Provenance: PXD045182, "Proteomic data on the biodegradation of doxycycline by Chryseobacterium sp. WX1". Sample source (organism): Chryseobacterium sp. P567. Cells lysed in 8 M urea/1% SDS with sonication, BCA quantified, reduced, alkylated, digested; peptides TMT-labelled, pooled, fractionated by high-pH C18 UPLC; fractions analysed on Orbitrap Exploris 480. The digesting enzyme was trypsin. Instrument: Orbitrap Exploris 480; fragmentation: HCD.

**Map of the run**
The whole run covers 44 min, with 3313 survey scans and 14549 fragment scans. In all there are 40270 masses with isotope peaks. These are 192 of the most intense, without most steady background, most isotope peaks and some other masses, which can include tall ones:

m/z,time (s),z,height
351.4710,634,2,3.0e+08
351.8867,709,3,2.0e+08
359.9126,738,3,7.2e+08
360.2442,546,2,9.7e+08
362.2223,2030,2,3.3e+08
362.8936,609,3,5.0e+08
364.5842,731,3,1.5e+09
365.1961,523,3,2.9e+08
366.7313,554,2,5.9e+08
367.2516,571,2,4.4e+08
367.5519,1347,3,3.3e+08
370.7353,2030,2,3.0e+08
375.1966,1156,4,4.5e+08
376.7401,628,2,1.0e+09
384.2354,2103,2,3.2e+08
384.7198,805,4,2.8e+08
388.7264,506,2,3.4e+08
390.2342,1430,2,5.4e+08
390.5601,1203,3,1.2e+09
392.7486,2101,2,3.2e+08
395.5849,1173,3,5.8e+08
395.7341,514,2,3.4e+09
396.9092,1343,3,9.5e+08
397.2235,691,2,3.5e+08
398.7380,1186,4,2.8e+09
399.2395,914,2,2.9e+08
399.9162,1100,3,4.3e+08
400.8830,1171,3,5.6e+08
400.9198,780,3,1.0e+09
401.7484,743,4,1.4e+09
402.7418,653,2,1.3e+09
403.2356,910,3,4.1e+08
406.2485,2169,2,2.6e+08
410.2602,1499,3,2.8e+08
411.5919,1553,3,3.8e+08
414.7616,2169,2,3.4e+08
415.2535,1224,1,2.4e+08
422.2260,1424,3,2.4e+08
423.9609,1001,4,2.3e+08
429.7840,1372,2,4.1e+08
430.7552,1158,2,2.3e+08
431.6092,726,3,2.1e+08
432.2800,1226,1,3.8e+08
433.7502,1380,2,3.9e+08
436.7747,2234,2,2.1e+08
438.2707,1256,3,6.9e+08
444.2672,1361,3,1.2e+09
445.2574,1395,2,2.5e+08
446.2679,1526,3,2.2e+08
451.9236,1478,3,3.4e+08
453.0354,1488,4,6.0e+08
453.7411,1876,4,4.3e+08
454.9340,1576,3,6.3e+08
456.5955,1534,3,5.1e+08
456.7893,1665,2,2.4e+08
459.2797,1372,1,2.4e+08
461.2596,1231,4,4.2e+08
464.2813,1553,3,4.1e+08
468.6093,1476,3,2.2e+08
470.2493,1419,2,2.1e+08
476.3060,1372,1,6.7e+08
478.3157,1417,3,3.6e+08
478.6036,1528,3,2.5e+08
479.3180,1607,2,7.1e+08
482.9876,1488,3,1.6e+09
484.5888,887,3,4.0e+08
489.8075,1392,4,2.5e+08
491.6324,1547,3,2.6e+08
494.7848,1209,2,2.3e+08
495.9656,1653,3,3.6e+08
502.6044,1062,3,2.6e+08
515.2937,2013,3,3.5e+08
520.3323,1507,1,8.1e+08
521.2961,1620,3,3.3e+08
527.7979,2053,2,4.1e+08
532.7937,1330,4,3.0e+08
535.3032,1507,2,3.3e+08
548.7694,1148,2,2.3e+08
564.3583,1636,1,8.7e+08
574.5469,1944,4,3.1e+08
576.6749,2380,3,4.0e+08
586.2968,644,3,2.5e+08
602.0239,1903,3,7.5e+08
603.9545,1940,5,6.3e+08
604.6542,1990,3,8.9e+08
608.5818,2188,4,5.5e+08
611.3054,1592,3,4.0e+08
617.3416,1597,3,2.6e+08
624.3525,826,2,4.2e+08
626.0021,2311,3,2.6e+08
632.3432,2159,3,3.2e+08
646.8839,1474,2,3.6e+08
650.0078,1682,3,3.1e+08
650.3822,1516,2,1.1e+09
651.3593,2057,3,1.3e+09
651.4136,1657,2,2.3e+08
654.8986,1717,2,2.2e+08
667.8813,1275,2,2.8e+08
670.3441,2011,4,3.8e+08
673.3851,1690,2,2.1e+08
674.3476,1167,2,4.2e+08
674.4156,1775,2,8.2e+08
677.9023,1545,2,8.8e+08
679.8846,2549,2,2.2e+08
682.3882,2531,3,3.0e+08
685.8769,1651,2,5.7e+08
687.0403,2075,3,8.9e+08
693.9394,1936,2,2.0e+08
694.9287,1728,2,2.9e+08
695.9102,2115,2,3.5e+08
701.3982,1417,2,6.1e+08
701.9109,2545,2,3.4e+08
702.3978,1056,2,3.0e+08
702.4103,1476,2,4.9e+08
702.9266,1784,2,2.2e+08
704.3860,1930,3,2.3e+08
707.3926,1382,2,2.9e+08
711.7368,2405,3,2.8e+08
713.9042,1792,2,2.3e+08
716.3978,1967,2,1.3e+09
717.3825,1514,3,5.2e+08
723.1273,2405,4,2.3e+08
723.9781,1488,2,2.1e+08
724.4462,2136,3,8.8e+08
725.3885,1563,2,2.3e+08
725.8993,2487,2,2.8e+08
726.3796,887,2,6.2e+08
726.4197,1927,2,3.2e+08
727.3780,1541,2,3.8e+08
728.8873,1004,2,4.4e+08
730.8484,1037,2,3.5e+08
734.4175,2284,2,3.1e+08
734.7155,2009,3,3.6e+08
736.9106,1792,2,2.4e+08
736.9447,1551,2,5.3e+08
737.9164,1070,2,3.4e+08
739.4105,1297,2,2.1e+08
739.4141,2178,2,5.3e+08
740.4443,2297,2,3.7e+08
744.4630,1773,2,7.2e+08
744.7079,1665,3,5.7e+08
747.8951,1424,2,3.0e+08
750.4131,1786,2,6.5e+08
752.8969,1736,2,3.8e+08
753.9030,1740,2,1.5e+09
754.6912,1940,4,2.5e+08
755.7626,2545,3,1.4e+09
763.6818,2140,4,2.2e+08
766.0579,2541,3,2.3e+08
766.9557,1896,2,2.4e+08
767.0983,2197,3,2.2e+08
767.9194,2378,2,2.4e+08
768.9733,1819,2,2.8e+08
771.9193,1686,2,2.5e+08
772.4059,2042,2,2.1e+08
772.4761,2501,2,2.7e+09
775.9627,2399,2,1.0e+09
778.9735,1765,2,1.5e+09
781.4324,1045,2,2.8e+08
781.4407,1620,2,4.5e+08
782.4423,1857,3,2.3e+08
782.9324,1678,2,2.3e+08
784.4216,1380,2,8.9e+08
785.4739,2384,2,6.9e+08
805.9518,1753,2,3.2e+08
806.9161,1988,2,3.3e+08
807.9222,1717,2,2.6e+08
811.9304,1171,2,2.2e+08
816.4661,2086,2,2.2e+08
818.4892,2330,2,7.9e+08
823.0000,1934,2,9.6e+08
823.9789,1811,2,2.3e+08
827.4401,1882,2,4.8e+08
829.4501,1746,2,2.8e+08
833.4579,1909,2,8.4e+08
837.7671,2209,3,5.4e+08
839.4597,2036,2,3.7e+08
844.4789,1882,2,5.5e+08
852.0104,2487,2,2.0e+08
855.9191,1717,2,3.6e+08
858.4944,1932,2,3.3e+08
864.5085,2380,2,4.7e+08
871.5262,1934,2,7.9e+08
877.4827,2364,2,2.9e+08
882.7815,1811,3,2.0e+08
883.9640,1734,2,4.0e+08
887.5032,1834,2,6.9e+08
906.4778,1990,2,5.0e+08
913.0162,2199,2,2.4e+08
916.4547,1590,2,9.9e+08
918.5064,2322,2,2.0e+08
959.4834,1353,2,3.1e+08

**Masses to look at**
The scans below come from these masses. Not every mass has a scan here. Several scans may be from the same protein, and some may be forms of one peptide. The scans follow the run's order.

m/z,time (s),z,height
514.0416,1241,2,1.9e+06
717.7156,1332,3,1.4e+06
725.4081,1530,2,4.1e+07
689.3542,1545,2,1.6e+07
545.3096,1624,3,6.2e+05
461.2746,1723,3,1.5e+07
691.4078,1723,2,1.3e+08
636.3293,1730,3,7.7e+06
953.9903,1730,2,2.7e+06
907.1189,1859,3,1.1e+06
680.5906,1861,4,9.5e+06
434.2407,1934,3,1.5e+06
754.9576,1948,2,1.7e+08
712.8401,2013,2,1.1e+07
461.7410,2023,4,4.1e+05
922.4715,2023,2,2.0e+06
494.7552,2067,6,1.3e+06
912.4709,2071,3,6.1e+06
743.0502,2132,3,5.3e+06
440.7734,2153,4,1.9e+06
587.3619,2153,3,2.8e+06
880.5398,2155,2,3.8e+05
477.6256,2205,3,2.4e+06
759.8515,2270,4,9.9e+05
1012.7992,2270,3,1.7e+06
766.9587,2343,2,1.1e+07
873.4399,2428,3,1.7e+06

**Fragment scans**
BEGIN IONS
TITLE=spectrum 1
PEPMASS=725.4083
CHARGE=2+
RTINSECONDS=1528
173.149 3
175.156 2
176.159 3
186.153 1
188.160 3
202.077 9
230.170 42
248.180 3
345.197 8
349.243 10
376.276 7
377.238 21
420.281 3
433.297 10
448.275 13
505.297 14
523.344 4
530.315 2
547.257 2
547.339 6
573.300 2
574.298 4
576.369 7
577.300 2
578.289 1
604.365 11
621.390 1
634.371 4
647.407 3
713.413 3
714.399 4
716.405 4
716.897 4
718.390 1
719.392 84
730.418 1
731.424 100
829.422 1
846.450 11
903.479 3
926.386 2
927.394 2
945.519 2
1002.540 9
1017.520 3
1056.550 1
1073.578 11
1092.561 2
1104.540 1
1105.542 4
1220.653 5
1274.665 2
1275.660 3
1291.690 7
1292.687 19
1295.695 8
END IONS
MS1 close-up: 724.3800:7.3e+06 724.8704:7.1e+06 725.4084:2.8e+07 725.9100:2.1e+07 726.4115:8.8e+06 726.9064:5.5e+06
Fragment matches:
* 230.170 = tag ion
* 349.243 = a1
* 376.276 = y1
* 377.238 = b1
* 420.281 = a2
* 433.297 = y2
* 448.275 = b2
* 505.297 = b3
* 530.315 = y3-NH3
* 547.339 = y3
* 576.369 = a4
* 604.365 = b4
* 634.371 = y4
* 713.413 = y5-H2O
* 714.399 = y5-NH3
* 716.405 = p-H2O^2
* 716.897 = p-NH3^2
* 719.392 = b5
* 731.424 = y5
* 829.422 = y6-NH3
* 846.450 = y6
* 903.479 = b7
* 945.519 = y7
* 1002.540 = y8
* 1017.520 = b8
* 1073.578 = y9
Top hit: [+229.1629]-FAGVDPSNGK[+229.1629]
Chance of being right: 99%
From: SusC/RagA family TonB-linked outer membrane protein (EU348_04210, A0A411DJ50, Chryseobacterium indologenes)

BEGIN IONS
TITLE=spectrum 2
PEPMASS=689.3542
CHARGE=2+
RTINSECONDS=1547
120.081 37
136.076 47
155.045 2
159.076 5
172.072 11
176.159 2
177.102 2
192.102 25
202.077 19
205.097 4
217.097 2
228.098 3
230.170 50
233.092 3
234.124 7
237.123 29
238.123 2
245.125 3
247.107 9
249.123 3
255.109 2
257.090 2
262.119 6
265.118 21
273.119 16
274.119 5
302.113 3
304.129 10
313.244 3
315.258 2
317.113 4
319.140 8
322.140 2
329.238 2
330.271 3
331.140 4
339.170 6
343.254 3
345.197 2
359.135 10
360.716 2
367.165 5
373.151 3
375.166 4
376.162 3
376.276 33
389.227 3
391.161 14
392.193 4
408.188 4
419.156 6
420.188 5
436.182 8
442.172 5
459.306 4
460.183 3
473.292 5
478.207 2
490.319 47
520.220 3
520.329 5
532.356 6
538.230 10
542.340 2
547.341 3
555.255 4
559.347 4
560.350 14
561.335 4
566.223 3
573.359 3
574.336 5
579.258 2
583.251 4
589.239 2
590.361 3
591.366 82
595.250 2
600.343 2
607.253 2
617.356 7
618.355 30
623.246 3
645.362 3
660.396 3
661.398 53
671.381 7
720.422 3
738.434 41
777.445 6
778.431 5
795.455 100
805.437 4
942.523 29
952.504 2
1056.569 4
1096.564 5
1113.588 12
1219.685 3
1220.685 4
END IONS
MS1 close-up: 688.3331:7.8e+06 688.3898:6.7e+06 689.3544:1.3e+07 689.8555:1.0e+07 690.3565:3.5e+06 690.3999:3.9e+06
Fragment matches:
* 120.081 = imm F
* 136.076 = imm Y
* 159.076 = int. TG
* 172.072 = int. GN
* 177.102 = int. FG-CO
* 205.097 = int. FG
* 230.170 = tag ion
* 234.124 = int. NF-CO
* 237.123 = a2
* 247.107 = b2-H2O
* 249.123 = int. FT
* 255.109 = int. TGN-H2O
* 262.119 = int. NF
* 265.118 = b2
* 273.119 = int. TGN
* 304.129 = b3-H2O
* 319.140 = int. GNF
* 322.140 = b3
* 376.162 = int. GNFG
* 376.276 = y1
* 389.227 = y5-H2O^2
* 408.188 = a4
* 419.156 = b4-NH3
* 420.188 = int. TGNF
* 436.182 = b4
* 473.292 = y2-NH3
* 490.319 = y2
* 555.255 = a5
* 566.223 = b5-NH3
* 573.359 = y3-H2O
* 574.336 = y3-NH3
* 583.251 = b5
* 591.366 = y3
* 623.246 = b6-NH3
* 720.422 = y4-H2O
* 738.434 = y4
* 777.445 = y5-H2O
* 778.431 = y5-NH3
* 795.455 = y5
* 942.523 = y6
* 1056.569 = y7
* 1096.564 = y8-NH3
* 1113.588 = y8
Top hit: YTGNFGFTNK[+229.1629]
Chance of being right: 99%
From: SusC/RagA family TonB-linked outer membrane protein (EU348_04210, A0A411DJ50, Chryseobacterium indologenes)

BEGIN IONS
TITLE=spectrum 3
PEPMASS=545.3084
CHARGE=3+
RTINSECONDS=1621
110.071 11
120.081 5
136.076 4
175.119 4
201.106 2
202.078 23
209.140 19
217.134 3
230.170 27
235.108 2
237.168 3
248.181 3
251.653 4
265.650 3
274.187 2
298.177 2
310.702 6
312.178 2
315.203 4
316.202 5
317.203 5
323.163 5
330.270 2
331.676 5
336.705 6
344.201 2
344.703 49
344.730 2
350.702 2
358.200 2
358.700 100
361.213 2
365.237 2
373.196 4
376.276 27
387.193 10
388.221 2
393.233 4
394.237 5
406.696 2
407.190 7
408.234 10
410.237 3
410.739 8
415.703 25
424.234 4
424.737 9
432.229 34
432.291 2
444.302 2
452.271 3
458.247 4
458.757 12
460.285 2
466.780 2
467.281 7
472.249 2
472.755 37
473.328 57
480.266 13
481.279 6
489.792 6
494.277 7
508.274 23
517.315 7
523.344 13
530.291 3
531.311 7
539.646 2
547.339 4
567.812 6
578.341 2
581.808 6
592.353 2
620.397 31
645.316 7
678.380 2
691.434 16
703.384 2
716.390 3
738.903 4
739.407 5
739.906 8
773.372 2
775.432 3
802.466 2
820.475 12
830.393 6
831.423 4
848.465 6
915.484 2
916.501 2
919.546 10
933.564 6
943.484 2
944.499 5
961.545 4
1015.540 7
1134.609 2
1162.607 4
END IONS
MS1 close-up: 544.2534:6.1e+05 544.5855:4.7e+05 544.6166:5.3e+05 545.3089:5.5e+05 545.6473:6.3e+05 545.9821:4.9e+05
Fragment matches:
* 110.071 = imm H
* 120.081 = imm F
* 136.076 = imm Y
* 230.170 = tag ion
* 265.650 = b2^2
* 310.702 = y3^2
* 323.163 = b3^2
* 365.237 = a1
* 376.276 = y1
* 387.193 = b4^2
* 393.233 = b1
* 406.696 = b5-H2O^2
* 407.190 = b5-NH3^2
* 415.703 = b5^2
* 472.249 = b6^2
* 523.344 = y2
* 530.291 = b2
* 620.397 = y3
* 645.316 = b3
* 691.434 = y4
* 773.372 = b4
* 830.393 = b5
* 915.484 = a6
* 943.484 = b6
Top hit: [+229.1629]-YHDQGLAPFK[+229.1629]
Chance of being right: 99%
From: 4-hydroxythreonine-4-phosphate dehydrogenase PdxA (pdxA, A0A411DHW6, Chryseobacterium indologenes)

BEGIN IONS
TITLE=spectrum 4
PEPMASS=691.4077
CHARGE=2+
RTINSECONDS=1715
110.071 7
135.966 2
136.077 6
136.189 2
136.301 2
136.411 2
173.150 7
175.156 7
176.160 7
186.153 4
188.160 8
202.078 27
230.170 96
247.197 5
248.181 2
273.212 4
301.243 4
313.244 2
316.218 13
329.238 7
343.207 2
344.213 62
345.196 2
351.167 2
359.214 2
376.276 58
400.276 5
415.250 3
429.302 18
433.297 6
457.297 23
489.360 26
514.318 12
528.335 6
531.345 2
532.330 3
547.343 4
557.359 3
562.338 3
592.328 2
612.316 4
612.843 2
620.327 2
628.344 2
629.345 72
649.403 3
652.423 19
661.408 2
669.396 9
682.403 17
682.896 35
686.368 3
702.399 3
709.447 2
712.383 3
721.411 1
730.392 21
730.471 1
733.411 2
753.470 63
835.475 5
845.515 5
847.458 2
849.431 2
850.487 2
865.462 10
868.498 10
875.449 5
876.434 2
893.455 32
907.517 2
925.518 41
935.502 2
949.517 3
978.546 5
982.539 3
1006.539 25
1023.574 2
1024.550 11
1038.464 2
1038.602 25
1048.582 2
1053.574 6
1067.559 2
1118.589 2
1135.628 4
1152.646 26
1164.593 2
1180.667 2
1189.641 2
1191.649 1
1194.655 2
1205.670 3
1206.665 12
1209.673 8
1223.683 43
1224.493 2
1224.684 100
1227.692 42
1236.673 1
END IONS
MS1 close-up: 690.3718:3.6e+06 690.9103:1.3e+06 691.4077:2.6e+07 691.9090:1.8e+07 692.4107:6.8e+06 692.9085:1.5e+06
Fragment matches:
* 136.077 = imm Y
* 230.170 = tag ion
* 316.218 = a1
* 344.213 = b1
* 376.276 = y1
* 429.302 = a2
* 457.297 = b2
* 489.360 = y2
* 514.318 = b3
* 612.316 = b4-NH3
* 629.345 = b4
* 652.423 = y3
* 682.403 = p-H2O^2
* 682.896 = p-NH3^2
* 702.399 = a5
* 712.383 = b5-H2O
* 730.392 = b5
* 753.470 = y4
* 850.487 = y5-H2O
* 865.462 = a6
* 868.498 = y5
* 875.449 = b6-H2O
* 876.434 = b6-NH3
* 893.455 = b6
* 925.518 = y6
* 978.546 = a7
* 1006.539 = b7
* 1038.602 = y7
Top hit: [+229.1629]-NLGDTYLK[+229.1629]
Chance of being right: 99%
From: SusC/RagA family TonB-linked outer membrane protein (EU348_04210, A0A411DJ50, Chryseobacterium indologenes)

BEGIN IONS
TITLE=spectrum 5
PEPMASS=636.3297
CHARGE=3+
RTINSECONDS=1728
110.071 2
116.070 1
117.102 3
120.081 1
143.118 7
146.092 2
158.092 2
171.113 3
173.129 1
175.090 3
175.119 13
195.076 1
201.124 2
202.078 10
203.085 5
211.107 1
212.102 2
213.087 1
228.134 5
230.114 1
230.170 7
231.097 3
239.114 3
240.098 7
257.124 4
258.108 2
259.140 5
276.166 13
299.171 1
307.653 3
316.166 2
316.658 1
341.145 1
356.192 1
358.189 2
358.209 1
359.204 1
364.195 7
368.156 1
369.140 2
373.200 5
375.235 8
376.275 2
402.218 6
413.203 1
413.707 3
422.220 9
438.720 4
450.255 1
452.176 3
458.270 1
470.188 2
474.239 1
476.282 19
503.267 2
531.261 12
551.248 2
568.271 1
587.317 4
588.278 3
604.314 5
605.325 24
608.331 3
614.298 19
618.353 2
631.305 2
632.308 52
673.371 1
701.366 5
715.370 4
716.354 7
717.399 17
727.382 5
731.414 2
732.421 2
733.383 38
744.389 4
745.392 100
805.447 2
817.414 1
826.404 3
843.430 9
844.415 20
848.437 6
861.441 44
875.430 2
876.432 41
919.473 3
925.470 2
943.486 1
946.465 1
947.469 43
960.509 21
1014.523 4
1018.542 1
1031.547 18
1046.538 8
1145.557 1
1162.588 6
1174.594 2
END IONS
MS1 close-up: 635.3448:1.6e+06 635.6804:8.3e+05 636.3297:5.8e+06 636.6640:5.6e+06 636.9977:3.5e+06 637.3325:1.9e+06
Fragment matches:
* 143.118 = int. AV-CO
* 158.092 = y1-NH3
* 171.113 = int. AV
* 173.129 = int. TV-CO
* 175.090 = int. MA-CO
* 175.119 = y1
* 201.124 = int. TV
* 203.085 = int. MA
* 213.087 = int. ET-H2O
* 228.134 = int. VQ
* 230.114 = int. QE-CO
* 230.170 = tag ion
* 231.097 = int. ET
* 240.098 = int. QE-H2O
* 257.124 = int. QQ
* 258.108 = int. QE
* 259.140 = y2-NH3
* 276.166 = y2
* 299.171 = int. AVQ
* 316.166 = int. LMA
* 356.192 = int. VQQ
* 358.189 = y6-H2O^2
* 358.209 = y3-NH3
* 375.235 = y3
* 402.218 = b2
* 422.220 = y7-H2O^2
* 458.270 = y4-H2O
* 476.282 = y4
* 503.267 = a3
* 531.261 = b3
* 587.317 = y5-H2O
* 604.314 = a4
* 605.325 = y5
* 614.298 = b4-H2O
* 632.308 = b4
* 715.370 = y6-H2O
* 716.354 = y6-NH3
* 717.399 = a5
* 727.382 = b5-H2O
* 733.383 = y6
* 745.392 = b5
* 843.430 = y7-H2O
* 844.415 = y7-NH3
* 848.437 = a6
* 861.441 = y7
* 876.432 = b6
* 919.473 = a7
* 943.486 = y8-NH3
* 947.469 = b7
* 960.509 = y8
* 1014.523 = y9-NH3
* 1018.542 = a8
* 1031.547 = y9
* 1046.538 = b8
* 1145.557 = y10-NH3
* 1162.588 = y10
* 1174.594 = b9
Top hit: [+229.1629]-GDETLMAVQQETVTR
Chance of being right: 99%
From: Uncharacterized protein (EU348_05815, A0A411DK34, Chryseobacterium indologenes)

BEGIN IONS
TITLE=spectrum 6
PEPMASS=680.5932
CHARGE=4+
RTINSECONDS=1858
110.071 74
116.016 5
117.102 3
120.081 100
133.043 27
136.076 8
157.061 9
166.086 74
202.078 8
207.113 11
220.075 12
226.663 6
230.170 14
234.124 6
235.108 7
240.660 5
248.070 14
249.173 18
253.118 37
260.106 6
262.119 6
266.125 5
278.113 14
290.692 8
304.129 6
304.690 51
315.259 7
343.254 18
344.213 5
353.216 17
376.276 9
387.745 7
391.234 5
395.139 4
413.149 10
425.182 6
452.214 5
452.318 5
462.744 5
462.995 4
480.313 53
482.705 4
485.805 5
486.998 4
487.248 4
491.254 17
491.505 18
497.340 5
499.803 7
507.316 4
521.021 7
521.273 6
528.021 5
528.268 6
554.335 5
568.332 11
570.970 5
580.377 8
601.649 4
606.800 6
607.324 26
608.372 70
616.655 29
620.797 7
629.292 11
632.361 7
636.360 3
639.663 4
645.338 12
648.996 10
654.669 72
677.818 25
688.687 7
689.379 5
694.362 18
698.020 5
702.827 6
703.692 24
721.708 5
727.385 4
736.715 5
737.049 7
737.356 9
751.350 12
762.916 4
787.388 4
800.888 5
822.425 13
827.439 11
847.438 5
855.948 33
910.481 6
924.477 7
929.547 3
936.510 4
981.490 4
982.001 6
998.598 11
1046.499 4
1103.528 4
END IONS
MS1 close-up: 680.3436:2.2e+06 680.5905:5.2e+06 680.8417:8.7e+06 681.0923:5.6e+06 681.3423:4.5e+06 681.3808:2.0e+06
Fragment matches:
* 110.071 = imm H
* 120.081 = imm F
* 133.043 = imm C(cam)
* 166.086 = y1
* 220.075 = int. C[+57.0215]S-CO
* 230.170 = tag ion
* 234.124 = int. NF-CO
* 235.108 = y2-H2O
* 240.660 = b2^2
* 248.070 = int. C[+57.0215]S
* 253.118 = y2
* 260.106 = int. VC[+57.0215]
* 262.119 = int. NF
* 266.125 = int. HQ
* 304.690 = b3^2
* 315.259 = a1
* 343.254 = b1
* 344.213 = b4-H2O^2
* 353.216 = b4^2
* 391.234 = int. PPPV
* 395.139 = y3-H2O
* 413.149 = y3
* 452.318 = a2
* 480.313 = b2
* 499.803 = b7^2
* 568.332 = b8^2
* 570.970 = b13^3
* 580.377 = a3
* 608.372 = b3
* 616.655 = b14^3
* 632.361 = b9^2
* 654.669 = b15^3
* 689.379 = b10^2
* 703.692 = b16^3
* 736.715 = b17^3
* 737.049 = b17^3 iso1
* 762.916 = b11^2
* 827.439 = b12^2
* 847.438 = b13-NH3^2
* 855.948 = b13^2
* 924.477 = b14^2
* 998.598 = b7
Top hit: [+229.1629]-IHQPPPVHQNFEGHNFVVC[+57.0215]SF
Chance of being right: 99%
From: Homogentisate 1,2-dioxygenase (EG352_20270, A0A1Z3VXJ8, Chryseobacterium indologenes)

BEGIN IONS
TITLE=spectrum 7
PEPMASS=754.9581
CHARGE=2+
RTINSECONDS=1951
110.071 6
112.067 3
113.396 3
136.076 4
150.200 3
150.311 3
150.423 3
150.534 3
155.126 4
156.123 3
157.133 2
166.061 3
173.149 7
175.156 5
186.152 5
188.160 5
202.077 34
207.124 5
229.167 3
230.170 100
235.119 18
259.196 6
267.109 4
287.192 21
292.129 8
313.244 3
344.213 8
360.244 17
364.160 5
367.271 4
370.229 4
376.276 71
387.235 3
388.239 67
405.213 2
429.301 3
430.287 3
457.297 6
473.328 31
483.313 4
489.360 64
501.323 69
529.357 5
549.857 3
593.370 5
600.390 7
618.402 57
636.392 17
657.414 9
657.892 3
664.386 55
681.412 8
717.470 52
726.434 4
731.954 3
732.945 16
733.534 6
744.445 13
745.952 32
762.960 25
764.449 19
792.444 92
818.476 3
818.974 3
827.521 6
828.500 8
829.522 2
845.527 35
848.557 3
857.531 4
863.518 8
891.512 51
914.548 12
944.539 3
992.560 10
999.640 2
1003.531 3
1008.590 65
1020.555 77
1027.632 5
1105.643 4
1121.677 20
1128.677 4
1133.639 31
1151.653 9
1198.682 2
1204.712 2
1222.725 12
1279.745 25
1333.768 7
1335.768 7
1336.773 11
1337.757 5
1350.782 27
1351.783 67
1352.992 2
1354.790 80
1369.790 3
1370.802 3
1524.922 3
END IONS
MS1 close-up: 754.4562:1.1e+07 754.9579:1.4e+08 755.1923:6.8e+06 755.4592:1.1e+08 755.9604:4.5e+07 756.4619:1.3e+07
Fragment matches:
* 136.076 = imm Y
* 230.170 = tag ion
* 259.196 = a1
* 287.192 = b1
* 292.129 = int. YQ
* 360.244 = a2
* 370.229 = b2-H2O
* 376.276 = y1
* 388.239 = b2
* 405.213 = int. IYQ
* 473.328 = a3
* 483.313 = b3-H2O
* 489.360 = y2
* 501.323 = b3
* 600.390 = y3-H2O
* 618.402 = y3
* 636.392 = a4
* 664.386 = b4
* 717.470 = y4
* 745.952 = p-H2O^2
* 764.449 = a5
* 792.444 = b5
* 827.521 = y5-H2O
* 828.500 = y5-NH3
* 845.527 = y5
* 863.518 = a6
* 891.512 = b6
* 992.560 = a7
* 1003.531 = b7-NH3
* 1008.590 = y6
* 1020.555 = b7
* 1105.643 = a8
* 1121.677 = y7
* 1133.639 = b8
* 1204.712 = y8-H2O
* 1222.725 = y8
Top hit: [+229.1629]-GTIYQVELK[+229.1629]
Chance of being right: 99%
From: Homogentisate 1,2-dioxygenase (EG352_20270, A0A1Z3VXJ8, Chryseobacterium indologenes)

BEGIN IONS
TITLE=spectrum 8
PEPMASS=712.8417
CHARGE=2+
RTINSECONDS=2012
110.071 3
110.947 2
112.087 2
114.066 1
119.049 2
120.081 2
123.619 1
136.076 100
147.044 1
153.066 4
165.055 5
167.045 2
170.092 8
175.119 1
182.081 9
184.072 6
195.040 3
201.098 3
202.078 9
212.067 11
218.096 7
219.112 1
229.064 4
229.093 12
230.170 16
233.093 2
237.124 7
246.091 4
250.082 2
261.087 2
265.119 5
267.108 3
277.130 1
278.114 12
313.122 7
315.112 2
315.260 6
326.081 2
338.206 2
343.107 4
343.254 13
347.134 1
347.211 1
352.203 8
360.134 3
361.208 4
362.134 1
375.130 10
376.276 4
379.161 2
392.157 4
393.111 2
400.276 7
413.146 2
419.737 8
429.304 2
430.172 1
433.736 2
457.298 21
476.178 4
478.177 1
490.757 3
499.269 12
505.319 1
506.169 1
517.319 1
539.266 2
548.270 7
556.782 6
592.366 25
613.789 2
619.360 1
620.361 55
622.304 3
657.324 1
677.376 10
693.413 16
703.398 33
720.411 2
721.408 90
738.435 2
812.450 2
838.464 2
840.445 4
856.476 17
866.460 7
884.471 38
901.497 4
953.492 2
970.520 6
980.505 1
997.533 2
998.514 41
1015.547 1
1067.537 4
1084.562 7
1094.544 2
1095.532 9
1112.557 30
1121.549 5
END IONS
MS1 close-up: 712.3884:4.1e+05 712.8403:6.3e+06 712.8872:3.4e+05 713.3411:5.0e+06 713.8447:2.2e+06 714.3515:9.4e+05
Fragment matches:
* 136.076 = imm Y
* 182.081 = y1
* 201.098 = int. NN-CO
* 218.096 = int. NM-CO
* 229.093 = int. NN
* 230.170 = tag ion
* 237.124 = int. YT-CO
* 246.091 = int. NM
* 265.119 = int. YT
* 278.114 = int. YN
* 313.122 = y2
* 315.260 = a1
* 343.254 = b1
* 360.134 = int. NNM
* 379.161 = int. TYN
* 392.157 = int. YNN
* 400.276 = b2
* 429.304 = a3
* 457.298 = b3
* 592.366 = a4
* 620.361 = b4
* 693.413 = a5
* 703.398 = b5-H2O
* 721.408 = b5
* 856.476 = a6
* 866.460 = b6-H2O
* 884.471 = b6
* 970.520 = a7
* 980.505 = b7-H2O
* 998.514 = b7
* 1084.562 = a8
* 1094.544 = b8-H2O
* 1095.532 = b8-NH3
* 1112.557 = b8
Top hit: [+229.1629]-LGGYTYNNMY
Chance of being right: 99%
From: SusC/RagA family TonB-linked outer membrane protein (EU348_04210, A0A411DJ50, Chryseobacterium indologenes)

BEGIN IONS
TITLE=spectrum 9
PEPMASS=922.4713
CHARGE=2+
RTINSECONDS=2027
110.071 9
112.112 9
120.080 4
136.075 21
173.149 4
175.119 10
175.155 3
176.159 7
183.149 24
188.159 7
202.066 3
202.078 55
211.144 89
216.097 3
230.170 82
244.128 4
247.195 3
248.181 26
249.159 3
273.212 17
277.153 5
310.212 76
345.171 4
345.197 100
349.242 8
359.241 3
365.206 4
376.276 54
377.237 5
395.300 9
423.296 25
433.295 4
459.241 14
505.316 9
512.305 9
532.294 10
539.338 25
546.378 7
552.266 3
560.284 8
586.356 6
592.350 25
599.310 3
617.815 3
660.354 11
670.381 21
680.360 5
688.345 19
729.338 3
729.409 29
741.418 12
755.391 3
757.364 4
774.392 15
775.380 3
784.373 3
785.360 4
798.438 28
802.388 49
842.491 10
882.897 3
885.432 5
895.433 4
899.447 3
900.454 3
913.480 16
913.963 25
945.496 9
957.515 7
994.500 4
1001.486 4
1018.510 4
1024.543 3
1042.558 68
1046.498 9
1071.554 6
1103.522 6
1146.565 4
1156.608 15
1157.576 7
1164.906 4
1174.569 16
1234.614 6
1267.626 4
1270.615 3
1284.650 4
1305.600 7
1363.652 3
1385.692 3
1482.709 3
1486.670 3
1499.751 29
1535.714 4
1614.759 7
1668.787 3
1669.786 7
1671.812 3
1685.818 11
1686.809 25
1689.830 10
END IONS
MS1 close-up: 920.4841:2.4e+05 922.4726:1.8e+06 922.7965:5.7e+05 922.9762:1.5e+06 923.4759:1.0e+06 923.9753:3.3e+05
Fragment matches:
* 120.080 = imm F
* 136.075 = imm Y
* 216.097 = int. NT
* 230.170 = tag ion
* 345.197 = b1
* 376.276 = y1
* 459.241 = b2
* 532.294 = a3
* 539.338 = y2
* 560.284 = b3
* 660.354 = a4
* 670.381 = y3
* 688.345 = b4
* 741.418 = y4
* 774.392 = a5
* 784.373 = b5-H2O
* 785.360 = b5-NH3
* 798.438 = y5
* 802.388 = b5
* 899.447 = b6
* 900.454 = b6 iso1
* 913.480 = p-H2O^2
* 913.963 = p-NH3^2
* 945.496 = y6
* 1018.510 = a7
* 1042.558 = y7
* 1046.498 = b7
* 1103.522 = b8
* 1146.565 = a9
* 1156.608 = y8
* 1174.569 = b9
* 1267.626 = y9-NH3
* 1284.650 = y9
* 1305.600 = b10
* 1385.692 = y10
* 1482.709 = y11-NH3
* 1499.751 = y11
Top hit: [+229.1629]-N[+0.9840]NTQNPFGAMYK[+229.1629]
Chance of being right: 99%
From: a variant or close relative of SusC/RagA family TonB-linked outer membrane protein (EU348_04210, A0A411DJ50, Chryseobacterium indologenes)

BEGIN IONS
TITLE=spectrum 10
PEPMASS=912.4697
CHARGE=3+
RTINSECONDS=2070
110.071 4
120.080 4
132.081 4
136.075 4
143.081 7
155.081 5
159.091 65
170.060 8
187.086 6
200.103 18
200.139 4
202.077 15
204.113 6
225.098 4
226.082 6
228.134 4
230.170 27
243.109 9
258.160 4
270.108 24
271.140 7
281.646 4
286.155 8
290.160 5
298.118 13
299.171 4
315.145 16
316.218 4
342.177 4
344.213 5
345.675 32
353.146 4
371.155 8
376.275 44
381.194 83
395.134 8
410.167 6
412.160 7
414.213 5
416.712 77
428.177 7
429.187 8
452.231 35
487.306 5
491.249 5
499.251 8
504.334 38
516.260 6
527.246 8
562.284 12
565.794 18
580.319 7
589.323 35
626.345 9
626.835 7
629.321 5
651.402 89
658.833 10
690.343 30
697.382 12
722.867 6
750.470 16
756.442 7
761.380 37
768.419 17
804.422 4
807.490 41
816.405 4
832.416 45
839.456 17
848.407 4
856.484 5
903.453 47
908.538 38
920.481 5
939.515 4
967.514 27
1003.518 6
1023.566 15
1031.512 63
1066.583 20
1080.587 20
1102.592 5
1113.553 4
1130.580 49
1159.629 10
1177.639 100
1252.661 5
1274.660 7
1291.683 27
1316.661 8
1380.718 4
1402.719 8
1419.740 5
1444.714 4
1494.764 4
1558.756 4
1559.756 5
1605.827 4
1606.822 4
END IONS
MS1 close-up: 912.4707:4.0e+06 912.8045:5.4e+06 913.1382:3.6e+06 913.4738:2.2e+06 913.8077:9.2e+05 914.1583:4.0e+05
Fragment matches:
* 120.080 = imm F
* 143.081 = int. AA
* 155.081 = int. PG
* 159.091 = imm W
* 200.103 = int. AQ
* 200.139 = int. QV-CO
* 228.134 = int. QV
* 230.170 = tag ion
* 243.109 = int. QN
* 258.160 = int. VW-CO
* 270.108 = int. PGD
* 271.140 = int. AQA
* 286.155 = int. VW
* 299.171 = int. AQV
* 315.145 = int. WQ
* 316.218 = a1
* 342.177 = int. AQAA
* 344.213 = b1
* 371.155 = int. PGDT
* 376.275 = y1
* 414.213 = int. QVW
* 428.177 = int. PGDTG
* 429.187 = int. WQN
* 487.306 = y2-NH3
* 491.249 = b2
* 504.334 = y2
* 527.246 = int. PGDTGV
* 562.284 = b3
* 580.319 = y9-H2O^2
* 589.323 = y9^2
* 626.345 = b4-CH4SO
* 651.402 = y3
* 690.343 = b4
* 697.382 = b5-CH4SO
* 750.470 = y4
* 761.380 = b5
* 768.419 = b6-CH4SO
* 804.422 = a6
* 807.490 = y5
* 832.416 = b6
* 839.456 = b7-CH4SO
* 903.453 = b7
* 908.538 = y6
* 967.514 = b8-CH4SO
* 1003.518 = a8
* 1023.566 = y7
* 1031.512 = b8
* 1066.583 = b9-CH4SO
* 1080.587 = y8
* 1102.592 = a9
* 1113.553 = b9-NH3
* 1130.580 = b9
* 1159.629 = y9-H2O
* 1177.639 = y9
* 1252.661 = b10-CH4SO
* 1274.660 = y10-NH3
* 1291.683 = y10
* 1316.661 = b10
* 1380.718 = b11-CH4SO
* 1402.719 = y11-NH3
* 1419.740 = y11
* 1444.714 = b11
* 1494.764 = b12-CH4SO
* 1558.756 = b12
* 1559.756 = b12 iso1
* 1605.827 = y12
* 1606.822 = y12 iso1
Top hit: [+229.1629]-NM[+15.9949]AQAAAQVWQNPGDTGVFQK[+229.1629]
Chance of being right: 99%
From: SusC/RagA family TonB-linked outer membrane protein (EU348_04210, A0A411DJ50, Chryseobacterium indologenes)

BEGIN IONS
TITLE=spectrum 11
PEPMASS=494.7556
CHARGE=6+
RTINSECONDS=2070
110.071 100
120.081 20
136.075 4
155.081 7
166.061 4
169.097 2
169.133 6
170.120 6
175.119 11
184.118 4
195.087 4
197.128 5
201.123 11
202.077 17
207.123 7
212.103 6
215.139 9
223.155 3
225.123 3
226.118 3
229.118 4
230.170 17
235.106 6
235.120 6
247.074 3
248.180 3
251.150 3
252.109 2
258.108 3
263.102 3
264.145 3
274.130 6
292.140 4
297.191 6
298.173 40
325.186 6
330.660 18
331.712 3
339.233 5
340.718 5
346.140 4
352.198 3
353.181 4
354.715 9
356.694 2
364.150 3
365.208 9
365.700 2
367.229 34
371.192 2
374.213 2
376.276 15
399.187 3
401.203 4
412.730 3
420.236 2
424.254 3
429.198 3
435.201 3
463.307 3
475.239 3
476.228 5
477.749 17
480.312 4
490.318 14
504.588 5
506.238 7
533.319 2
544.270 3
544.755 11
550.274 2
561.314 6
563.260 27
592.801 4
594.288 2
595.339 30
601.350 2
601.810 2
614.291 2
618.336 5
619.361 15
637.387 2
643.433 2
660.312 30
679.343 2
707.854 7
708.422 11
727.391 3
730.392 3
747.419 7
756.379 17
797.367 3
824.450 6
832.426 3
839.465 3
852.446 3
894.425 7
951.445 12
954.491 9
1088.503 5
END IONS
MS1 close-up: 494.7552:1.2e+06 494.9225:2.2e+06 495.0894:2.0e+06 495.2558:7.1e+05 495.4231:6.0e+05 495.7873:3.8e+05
Fragment matches:
* 110.071 = imm H
* 120.081 = imm F
* 155.081 = int. PG
* 175.119 = y1
* 184.118 = b1^2
* 195.087 = int. HG
* 197.128 = int. TL-H2O
* 201.123 = int. ID-CO
* 207.123 = int. HP-CO
* 212.103 = int. PGG
* 215.139 = int. TL
* 223.155 = int. LH-CO
* 226.118 = int. PGA
* 229.118 = int. ID
* 230.170 = tag ion
* 235.106 = int. DF-CO
* 235.120 = int. HP
* 247.074 = int. MD
* 251.150 = int. LH
* 263.102 = int. DF
* 292.140 = int. HPG
* 298.173 = b3^2
* 325.186 = int. PGGI
* 330.660 = y6^2
* 339.233 = a1
* 346.140 = int. DFT-H2O
* 352.198 = int. TLH
* 354.715 = b4^2
* 364.150 = int. DFT
* 367.229 = b1
* 399.187 = y7^2
* 420.236 = b5^2
* 424.254 = int. PGGIV
* 429.198 = int. HGPH
* 435.201 = y3
* 476.228 = y9^2
* 477.749 = b6^2
* 480.312 = b2
* 504.588 = y15^3
* 506.238 = y4
* 544.755 = y10^2
* 550.274 = y16^3
* 561.314 = int. PGGIVH
* 563.260 = y5
* 592.801 = b8-H2O^2
* 594.288 = y11^2
* 595.339 = b3
* 601.810 = b8^2
* 660.312 = y6
* 679.343 = y13^2
* 707.854 = y14^2
* 708.422 = b4
* 756.379 = y15^2
* 797.367 = y7
* 832.426 = b13^2
* 839.465 = b5
* 894.425 = y8
* 951.445 = y9
* 954.491 = b6
* 1088.503 = y10
Top hit: [+229.1629]-HIDLMDFTLHPGGIVHGPHPGAMER
Chance of being right: 99%
From: Homogentisate 1,2-dioxygenase (EG352_20270, A0A1Z3VXJ8, Chryseobacterium indologenes)

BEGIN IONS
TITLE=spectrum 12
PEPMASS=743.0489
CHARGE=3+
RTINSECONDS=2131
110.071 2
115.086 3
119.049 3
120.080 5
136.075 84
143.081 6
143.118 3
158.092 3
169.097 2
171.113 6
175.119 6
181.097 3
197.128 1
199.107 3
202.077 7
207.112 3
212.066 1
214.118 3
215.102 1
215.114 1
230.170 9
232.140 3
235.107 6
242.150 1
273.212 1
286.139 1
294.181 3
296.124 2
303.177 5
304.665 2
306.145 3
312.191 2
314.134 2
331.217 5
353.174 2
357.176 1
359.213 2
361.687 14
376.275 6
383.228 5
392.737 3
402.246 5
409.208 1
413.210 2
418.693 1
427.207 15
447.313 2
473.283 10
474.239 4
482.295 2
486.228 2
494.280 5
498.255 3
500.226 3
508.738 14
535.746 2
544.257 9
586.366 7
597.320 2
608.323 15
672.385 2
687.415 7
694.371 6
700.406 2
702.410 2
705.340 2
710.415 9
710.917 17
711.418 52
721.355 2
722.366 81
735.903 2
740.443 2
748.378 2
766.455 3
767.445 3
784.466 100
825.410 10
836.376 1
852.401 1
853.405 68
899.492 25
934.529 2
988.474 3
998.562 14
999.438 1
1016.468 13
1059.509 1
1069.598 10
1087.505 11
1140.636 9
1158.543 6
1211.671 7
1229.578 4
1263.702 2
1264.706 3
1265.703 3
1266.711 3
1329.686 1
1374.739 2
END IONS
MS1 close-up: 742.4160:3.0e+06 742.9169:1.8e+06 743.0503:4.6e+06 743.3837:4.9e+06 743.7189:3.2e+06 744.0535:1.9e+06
Fragment matches:
* 115.086 = int. AA-CO
* 136.075 = imm Y
* 143.081 = int. AA
* 143.118 = int. AV-CO
* 158.092 = y1-NH3
* 171.113 = int. AV
* 175.119 = y1
* 181.097 = int. PT-H2O
* 199.107 = int. PT
* 207.112 = int. YA-CO
* 214.118 = int. AAA
* 215.102 = int. VD
* 215.114 = y2-NH3
* 230.170 = tag ion
* 232.140 = y2
* 235.107 = int. YA
* 242.150 = int. AAV
* 286.139 = int. AVD
* 294.181 = int. PTL-H2O
* 296.124 = int. DPT-H2O
* 303.177 = y3
* 306.145 = int. YAA
* 312.191 = int. PTL
* 314.134 = int. DPT
* 331.217 = b1
* 357.176 = int. AAVD
* 383.228 = int. PTLA
* 392.737 = y8^2
* 402.246 = y4
* 473.283 = y5
* 482.295 = int. PTLAV
* 494.280 = b2
* 586.366 = y6
* 608.323 = b3
* 687.415 = y7
* 694.371 = a4
* 705.340 = b4-NH3
* 722.366 = b4
* 766.455 = y8-H2O
* 767.445 = y8-NH3
* 784.466 = y8
* 825.410 = a5
* 836.376 = b5-NH3
* 853.405 = b5
* 899.492 = y9
* 988.474 = a6
* 998.562 = y10
* 999.438 = b6-NH3
* 1016.468 = b6
* 1059.509 = a7
* 1069.598 = y11
* 1087.505 = b7
* 1140.636 = y12
* 1158.543 = b8
* 1211.671 = y13
* 1229.578 = b9
* 1374.739 = y14
Top hit: [+229.1629]-TYNNMYAAAVDPTLAVAGR
Chance of being right: 99%
From: SusC/RagA family TonB-linked outer membrane protein (EU348_04210, A0A411DJ50, Chryseobacterium indologenes)

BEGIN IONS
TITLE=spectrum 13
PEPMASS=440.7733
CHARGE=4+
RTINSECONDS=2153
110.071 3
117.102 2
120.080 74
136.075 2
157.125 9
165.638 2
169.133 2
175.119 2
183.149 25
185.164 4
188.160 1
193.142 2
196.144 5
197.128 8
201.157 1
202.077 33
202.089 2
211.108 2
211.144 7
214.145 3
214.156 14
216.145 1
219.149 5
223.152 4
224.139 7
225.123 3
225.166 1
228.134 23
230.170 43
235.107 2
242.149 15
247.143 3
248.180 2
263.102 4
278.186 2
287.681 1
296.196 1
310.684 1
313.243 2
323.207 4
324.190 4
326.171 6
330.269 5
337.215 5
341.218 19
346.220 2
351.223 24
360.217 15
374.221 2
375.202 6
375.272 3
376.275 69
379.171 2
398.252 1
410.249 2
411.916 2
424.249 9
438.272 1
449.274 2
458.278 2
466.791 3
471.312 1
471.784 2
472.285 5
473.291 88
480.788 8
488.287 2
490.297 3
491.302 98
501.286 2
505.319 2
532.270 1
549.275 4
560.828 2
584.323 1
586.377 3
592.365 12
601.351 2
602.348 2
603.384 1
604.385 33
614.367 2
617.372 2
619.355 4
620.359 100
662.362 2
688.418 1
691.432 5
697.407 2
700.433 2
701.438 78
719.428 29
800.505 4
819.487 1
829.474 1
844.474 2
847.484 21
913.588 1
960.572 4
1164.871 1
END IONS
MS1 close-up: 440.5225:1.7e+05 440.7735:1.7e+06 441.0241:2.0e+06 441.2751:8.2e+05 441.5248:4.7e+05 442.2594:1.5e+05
Fragment matches:
* 120.080 = imm F
* 169.133 = int. VP-CO
* 183.149 = int. PL-CO
* 197.128 = int. VP
* 211.144 = int. PL
* 214.156 = int. QL-CO
* 219.149 = int. FV-CO
* 228.134 = int. VQ
* 230.170 = tag ion
* 235.107 = int. DF-CO
* 242.149 = int. QL
* 247.143 = int. FV
* 263.102 = int. DF
* 310.684 = b3^2
* 326.171 = int. PLD
* 330.269 = a1
* 341.218 = int. VQL
* 351.223 = y4^2
* 360.217 = b4^2
* 375.202 = int. FVQ
* 376.275 = y1
* 424.249 = b5^2
* 438.272 = int. QLVP
* 471.784 = b6-H2O^2
* 473.291 = b2
* 480.788 = b6^2
* 488.287 = int. FVQL
* 491.302 = y2
* 586.377 = y3-H2O
* 592.365 = a3
* 602.348 = b3-H2O
* 604.385 = y3
* 620.359 = b3
* 691.432 = a4
* 701.438 = y4
* 719.428 = b4
* 800.505 = y5
* 819.487 = a5
* 829.474 = b5-H2O
* 847.484 = b5
* 913.588 = y6
* 960.572 = b6
Top hit: K[+229.1629]DFVQLVPLDK[+229.1629]
Chance of being right: 95%
From: SusC/RagA family TonB-linked outer membrane protein (EU348_04210, A0A411DJ50, Chryseobacterium indologenes)

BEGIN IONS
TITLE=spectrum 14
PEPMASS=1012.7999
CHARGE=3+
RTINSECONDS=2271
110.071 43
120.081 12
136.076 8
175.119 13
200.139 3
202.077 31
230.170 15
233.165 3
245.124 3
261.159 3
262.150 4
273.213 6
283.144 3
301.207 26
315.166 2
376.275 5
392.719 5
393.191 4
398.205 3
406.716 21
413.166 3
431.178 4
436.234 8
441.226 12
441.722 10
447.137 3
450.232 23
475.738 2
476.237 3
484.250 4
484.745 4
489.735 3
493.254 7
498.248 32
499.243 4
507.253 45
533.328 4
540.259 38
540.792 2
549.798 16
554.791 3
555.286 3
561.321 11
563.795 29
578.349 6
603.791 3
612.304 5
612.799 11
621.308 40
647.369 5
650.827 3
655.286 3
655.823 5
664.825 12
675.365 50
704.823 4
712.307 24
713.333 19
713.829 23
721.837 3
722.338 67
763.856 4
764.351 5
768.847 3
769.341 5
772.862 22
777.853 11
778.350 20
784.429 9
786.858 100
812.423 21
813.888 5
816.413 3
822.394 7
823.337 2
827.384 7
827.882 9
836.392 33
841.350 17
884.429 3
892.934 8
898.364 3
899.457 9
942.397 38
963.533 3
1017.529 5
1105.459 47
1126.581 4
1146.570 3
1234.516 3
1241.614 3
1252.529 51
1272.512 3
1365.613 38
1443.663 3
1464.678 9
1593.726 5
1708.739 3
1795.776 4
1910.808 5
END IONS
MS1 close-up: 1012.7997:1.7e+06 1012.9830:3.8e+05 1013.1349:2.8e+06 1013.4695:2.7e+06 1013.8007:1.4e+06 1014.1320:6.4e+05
Fragment matches:
* 110.071 = imm H
* 120.081 = imm F
* 136.076 = imm Y
* 175.119 = y1
* 230.170 = tag ion
* 233.165 = int. LF-CO
* 245.124 = y2-NH3
* 261.159 = int. LF
* 262.150 = y2
* 273.213 = a1
* 301.207 = b1
* 315.166 = int. SNI
* 393.191 = y3
* 398.205 = b5-NH3^2
* 406.716 = b5^2
* 431.178 = int. IDSD
* 441.226 = b6-H2O^2
* 441.722 = b6-NH3^2
* 447.137 = int. DSDE
* 450.232 = b6^2
* 498.248 = b7-H2O^2
* 507.253 = b7^2
* 533.328 = a3
* 540.259 = y4
* 554.791 = b8-H2O^2
* 555.286 = b8-NH3^2
* 561.321 = b3
* 563.795 = b8^2
* 612.304 = b9-H2O^2
* 612.799 = b9-NH3^2
* 621.308 = b9^2
* 647.369 = a4
* 655.286 = y5
* 655.823 = b10-H2O^2
* 664.825 = b10^2
* 675.365 = b4
* 712.307 = y6
* 713.333 = b11-H2O^2
* 713.829 = b11-NH3^2
* 722.338 = b11^2
* 777.853 = b12-H2O^2
* 778.350 = b12-NH3^2
* 784.429 = a5
* 786.858 = b12^2
* 812.423 = b5
* 823.337 = y7-H2O
* 827.384 = b13-H2O^2
* 827.882 = b13-NH3^2
* 836.392 = b13^2
* 841.350 = y7
* 884.429 = b14-NH3^2
* 892.934 = b14^2
* 899.457 = b6
* 942.397 = y8
* 1105.459 = y9
* 1126.581 = b8
* 1234.516 = y10-H2O
* 1241.614 = b9
* 1252.529 = y10
* 1365.613 = y11
* 1443.663 = b11
* 1464.678 = y12
* 1593.726 = y13
* 1708.739 = y14
* 1795.776 = y15
* 1910.808 = y16
Top hit: [+229.1629]-APYNHSNIDSDEVLFYTEGDFMSR
Chance of being right: 99%
From: Homogentisate 1,2-dioxygenase (EG352_20270, A0A1Z3VXJ8, Chryseobacterium indologenes)

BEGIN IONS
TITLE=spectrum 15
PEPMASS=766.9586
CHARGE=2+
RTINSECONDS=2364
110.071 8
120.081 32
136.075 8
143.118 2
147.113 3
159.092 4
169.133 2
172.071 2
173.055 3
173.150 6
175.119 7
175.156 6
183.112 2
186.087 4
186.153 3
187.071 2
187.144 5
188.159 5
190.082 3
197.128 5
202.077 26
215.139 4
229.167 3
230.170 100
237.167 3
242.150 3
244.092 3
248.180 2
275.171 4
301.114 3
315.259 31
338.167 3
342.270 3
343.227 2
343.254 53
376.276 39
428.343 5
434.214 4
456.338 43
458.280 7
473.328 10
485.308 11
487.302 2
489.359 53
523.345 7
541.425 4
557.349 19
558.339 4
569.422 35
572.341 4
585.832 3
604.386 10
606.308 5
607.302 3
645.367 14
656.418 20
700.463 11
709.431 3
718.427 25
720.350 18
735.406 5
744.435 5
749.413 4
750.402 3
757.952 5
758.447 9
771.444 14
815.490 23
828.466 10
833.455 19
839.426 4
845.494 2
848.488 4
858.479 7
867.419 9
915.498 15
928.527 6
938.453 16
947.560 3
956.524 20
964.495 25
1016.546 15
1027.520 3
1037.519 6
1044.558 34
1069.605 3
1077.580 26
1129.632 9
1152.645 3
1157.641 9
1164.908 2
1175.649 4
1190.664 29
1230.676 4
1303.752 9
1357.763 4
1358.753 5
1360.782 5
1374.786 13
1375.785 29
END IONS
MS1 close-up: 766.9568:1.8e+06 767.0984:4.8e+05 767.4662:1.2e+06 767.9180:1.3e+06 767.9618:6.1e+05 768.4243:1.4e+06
Fragment matches:
* 230.170 = tag ion
* 315.259 = a1
* 343.254 = b1
* 376.276 = y1
* 428.343 = a2
* 456.338 = b2
* 489.359 = y2
* 541.425 = a3
* 569.422 = b3
* 604.386 = y3
* 700.463 = b4
* 718.427 = y4
* 757.952 = p-H2O^2
* 758.447 = p-NH3^2
* 815.490 = b5
* 833.455 = y5
* 964.495 = y6
* 1044.558 = b7
* 1077.580 = y7
* 1157.641 = b8
* 1190.664 = y8
Top hit: [+229.1629]-ILLMN[+0.9840]NDLK[+229.1629]
Chance of being right: 99%
From: Homogentisate 1,2-dioxygenase (EG352_20270, A0A1Z3VXJ8, Chryseobacterium indologenes)

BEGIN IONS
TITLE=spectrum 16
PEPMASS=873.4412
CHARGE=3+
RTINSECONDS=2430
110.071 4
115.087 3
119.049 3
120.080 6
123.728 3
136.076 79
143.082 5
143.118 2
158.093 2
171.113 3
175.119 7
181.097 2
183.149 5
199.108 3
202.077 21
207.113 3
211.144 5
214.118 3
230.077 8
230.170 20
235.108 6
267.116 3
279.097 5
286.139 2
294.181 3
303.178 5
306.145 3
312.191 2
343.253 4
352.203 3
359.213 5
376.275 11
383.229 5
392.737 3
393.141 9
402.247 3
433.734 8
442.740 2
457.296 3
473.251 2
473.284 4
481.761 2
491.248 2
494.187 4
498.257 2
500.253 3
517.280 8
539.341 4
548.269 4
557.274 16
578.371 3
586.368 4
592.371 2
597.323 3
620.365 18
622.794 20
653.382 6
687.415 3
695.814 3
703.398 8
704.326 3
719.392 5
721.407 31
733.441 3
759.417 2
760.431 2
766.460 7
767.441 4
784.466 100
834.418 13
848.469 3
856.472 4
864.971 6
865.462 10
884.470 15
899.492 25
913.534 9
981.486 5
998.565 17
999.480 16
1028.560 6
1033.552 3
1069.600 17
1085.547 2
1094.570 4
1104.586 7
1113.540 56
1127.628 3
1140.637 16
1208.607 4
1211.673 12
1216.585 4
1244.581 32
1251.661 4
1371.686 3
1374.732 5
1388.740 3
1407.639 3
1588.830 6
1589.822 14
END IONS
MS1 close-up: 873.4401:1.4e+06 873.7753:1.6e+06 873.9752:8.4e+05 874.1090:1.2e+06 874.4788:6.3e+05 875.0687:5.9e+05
Compared with scan 12, the neutral mass is about 391.18 Da heavier. Shared peaks include scan 12's y8, y8^2, y9, y10, y11, y12, y13 and y14. Moved by the same mass: that scan's b4 to 1113.540 (b8 here), b5 to 1244.581 (b9 here), b6 to 1407.639 (b10 here).
Fragment matches:
* 115.087 = int. AA-CO
* 136.076 = imm Y
* 143.082 = int. AA
* 143.118 = int. AV-CO
* 158.093 = y1-NH3
* 171.113 = int. AV
* 175.119 = y1
* 181.097 = int. PT-H2O
* 199.108 = int. PT
* 207.113 = int. YA-CO
* 214.118 = int. AAA
* 230.077 = int. N[+0.9840]N
* 230.170 = tag ion
* 235.108 = int. YA
* 279.097 = int. YN[+0.9840]
* 286.139 = int. AVD
* 294.181 = int. PTL-H2O
* 303.178 = y3
* 306.145 = int. YAA
* 312.191 = int. PTL
* 343.253 = b1
* 383.229 = int. PTLA
* 392.737 = y8^2
* 393.141 = int. YN[+0.9840]N
* 402.247 = y4
* 457.296 = b3
* 473.284 = y5
* 494.187 = int. TYN[+0.9840]N
* 586.368 = y6
* 620.365 = b4
* 687.415 = y7
* 703.398 = b5-H2O
* 721.407 = b5
* 766.460 = y8-H2O
* 767.441 = y8-NH3
* 784.466 = y8
* 856.472 = a6
* 884.470 = b6
* 899.492 = y9
* 981.486 = b7-H2O
* 998.565 = y10
* 1069.600 = y11
* 1085.547 = a8
* 1113.540 = b8
* 1140.637 = y12
* 1211.673 = y13
* 1216.585 = a9
* 1244.581 = b9
* 1374.732 = y14
* 1407.639 = b10
Top hit: [+229.1629]-LGGYTYN[+0.9840]NMYAAAVDPTLAVAGR
Chance of being right: 65%
Runners-up: [+229.1629]-LGGYTYNN[+0.9840]MYAAAVDPTLAVAGR - 30%
Too few site-determining ions to place the modification firmly.
From: SusC/RagA family TonB-linked outer membrane protein (EU348_04210, A0A411DJ50, Chryseobacterium indologenes)

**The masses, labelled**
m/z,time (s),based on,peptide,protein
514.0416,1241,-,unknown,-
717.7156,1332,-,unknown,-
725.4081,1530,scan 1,[+229.1629]-FAGVDPSNGK[+229.1629],SusC/RagA family TonB-linked outer membrane protein (A0A411DJ50)
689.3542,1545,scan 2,YTGNFGFTNK[+229.1629],SusC/RagA family TonB-linked outer membrane protein (A0A411DJ50)
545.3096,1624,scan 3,[+229.1629]-YHDQGLAPFK[+229.1629],pdxA
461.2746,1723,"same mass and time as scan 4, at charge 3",[+229.1629]-NLGDTYLK[+229.1629],SusC/RagA family TonB-linked outer membrane protein (A0A411DJ50)
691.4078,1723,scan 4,[+229.1629]-NLGDTYLK[+229.1629],SusC/RagA family TonB-linked outer membrane protein (A0A411DJ50)
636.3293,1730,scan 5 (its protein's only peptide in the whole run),[+229.1629]-GDETLMAVQQETVTR,Uncharacterized protein (A0A411DK34) (rests on one peptide)
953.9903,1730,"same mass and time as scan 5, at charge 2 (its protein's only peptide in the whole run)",[+229.1629]-GDETLMAVQQETVTR,Uncharacterized protein (A0A411DK34) (rests on one peptide)
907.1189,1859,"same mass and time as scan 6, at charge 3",[+229.1629]-IHQPPPVHQNFEGHNFVVC[+57.0215]SF,"Homogentisate 1,2-dioxygenase (A0A1Z3VXJ8)"
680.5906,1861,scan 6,[+229.1629]-IHQPPPVHQNFEGHNFVVC[+57.0215]SF,"Homogentisate 1,2-dioxygenase (A0A1Z3VXJ8)"
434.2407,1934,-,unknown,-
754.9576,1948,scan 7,[+229.1629]-GTIYQVELK[+229.1629],"Homogentisate 1,2-dioxygenase (A0A1Z3VXJ8)"
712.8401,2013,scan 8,[+229.1629]-LGGYTYNNMY,SusC/RagA family TonB-linked outer membrane protein (A0A411DJ50)
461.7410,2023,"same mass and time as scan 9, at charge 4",[+229.1629]-N[+0.9840]NTQNPFGAMYK[+229.1629],a variant or close relative of SusC/RagA family TonB-linked outer membrane protein (A0A411DJ50)
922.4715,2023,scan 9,[+229.1629]-N[+0.9840]NTQNPFGAMYK[+229.1629],a variant or close relative of SusC/RagA family TonB-linked outer membrane protein (A0A411DJ50)
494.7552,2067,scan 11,[+229.1629]-HIDLMDFTLHPGGIVHGPHPGAMER,"Homogentisate 1,2-dioxygenase (A0A1Z3VXJ8)"
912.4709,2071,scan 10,[+229.1629]-NM[+15.9949]AQAAAQVWQNPGDTGVFQK[+229.1629],SusC/RagA family TonB-linked outer membrane protein (A0A411DJ50)
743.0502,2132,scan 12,[+229.1629]-TYNNMYAAAVDPTLAVAGR,SusC/RagA family TonB-linked outer membrane protein (A0A411DJ50)
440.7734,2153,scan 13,K[+229.1629]DFVQLVPLDK[+229.1629],SusC/RagA family TonB-linked outer membrane protein (A0A411DJ50)
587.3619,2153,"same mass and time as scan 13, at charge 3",K[+229.1629]DFVQLVPLDK[+229.1629],SusC/RagA family TonB-linked outer membrane protein (A0A411DJ50)
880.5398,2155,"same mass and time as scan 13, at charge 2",K[+229.1629]DFVQLVPLDK[+229.1629],SusC/RagA family TonB-linked outer membrane protein (A0A411DJ50)
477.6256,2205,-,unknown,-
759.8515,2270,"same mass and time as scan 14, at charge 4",[+229.1629]-APYNHSNIDSDEVLFYTEGDFMSR,"Homogentisate 1,2-dioxygenase (A0A1Z3VXJ8)"
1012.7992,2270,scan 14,[+229.1629]-APYNHSNIDSDEVLFYTEGDFMSR,"Homogentisate 1,2-dioxygenase (A0A1Z3VXJ8)"
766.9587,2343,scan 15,[+229.1629]-ILLMN[+0.9840]NDLK[+229.1629],"Homogentisate 1,2-dioxygenase (A0A1Z3VXJ8)"
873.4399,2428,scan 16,[+229.1629]-LGGYTYN[+0.9840]NMYAAAVDPTLAVAGR (site uncertain),SusC/RagA family TonB-linked outer membrane protein (A0A411DJ50)

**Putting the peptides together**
- Scans 1, 2, 4, 8, 9, 10, 12, 13 and 16: 9 peptides of SusC/RagA family TonB-linked outer membrane protein (EU348_04210, A0A411DJ50, Chryseobacterium indologenes) or of its close relatives.
- Scans 6, 7, 11, 14 and 15: 5 peptides of Homogentisate 1,2-dioxygenase (EG352_20270, A0A1Z3VXJ8, Chryseobacterium indologenes). These scans cover residues 92-100, 152-160, 260-280, 294-317 and 319-343 of its 383 residues.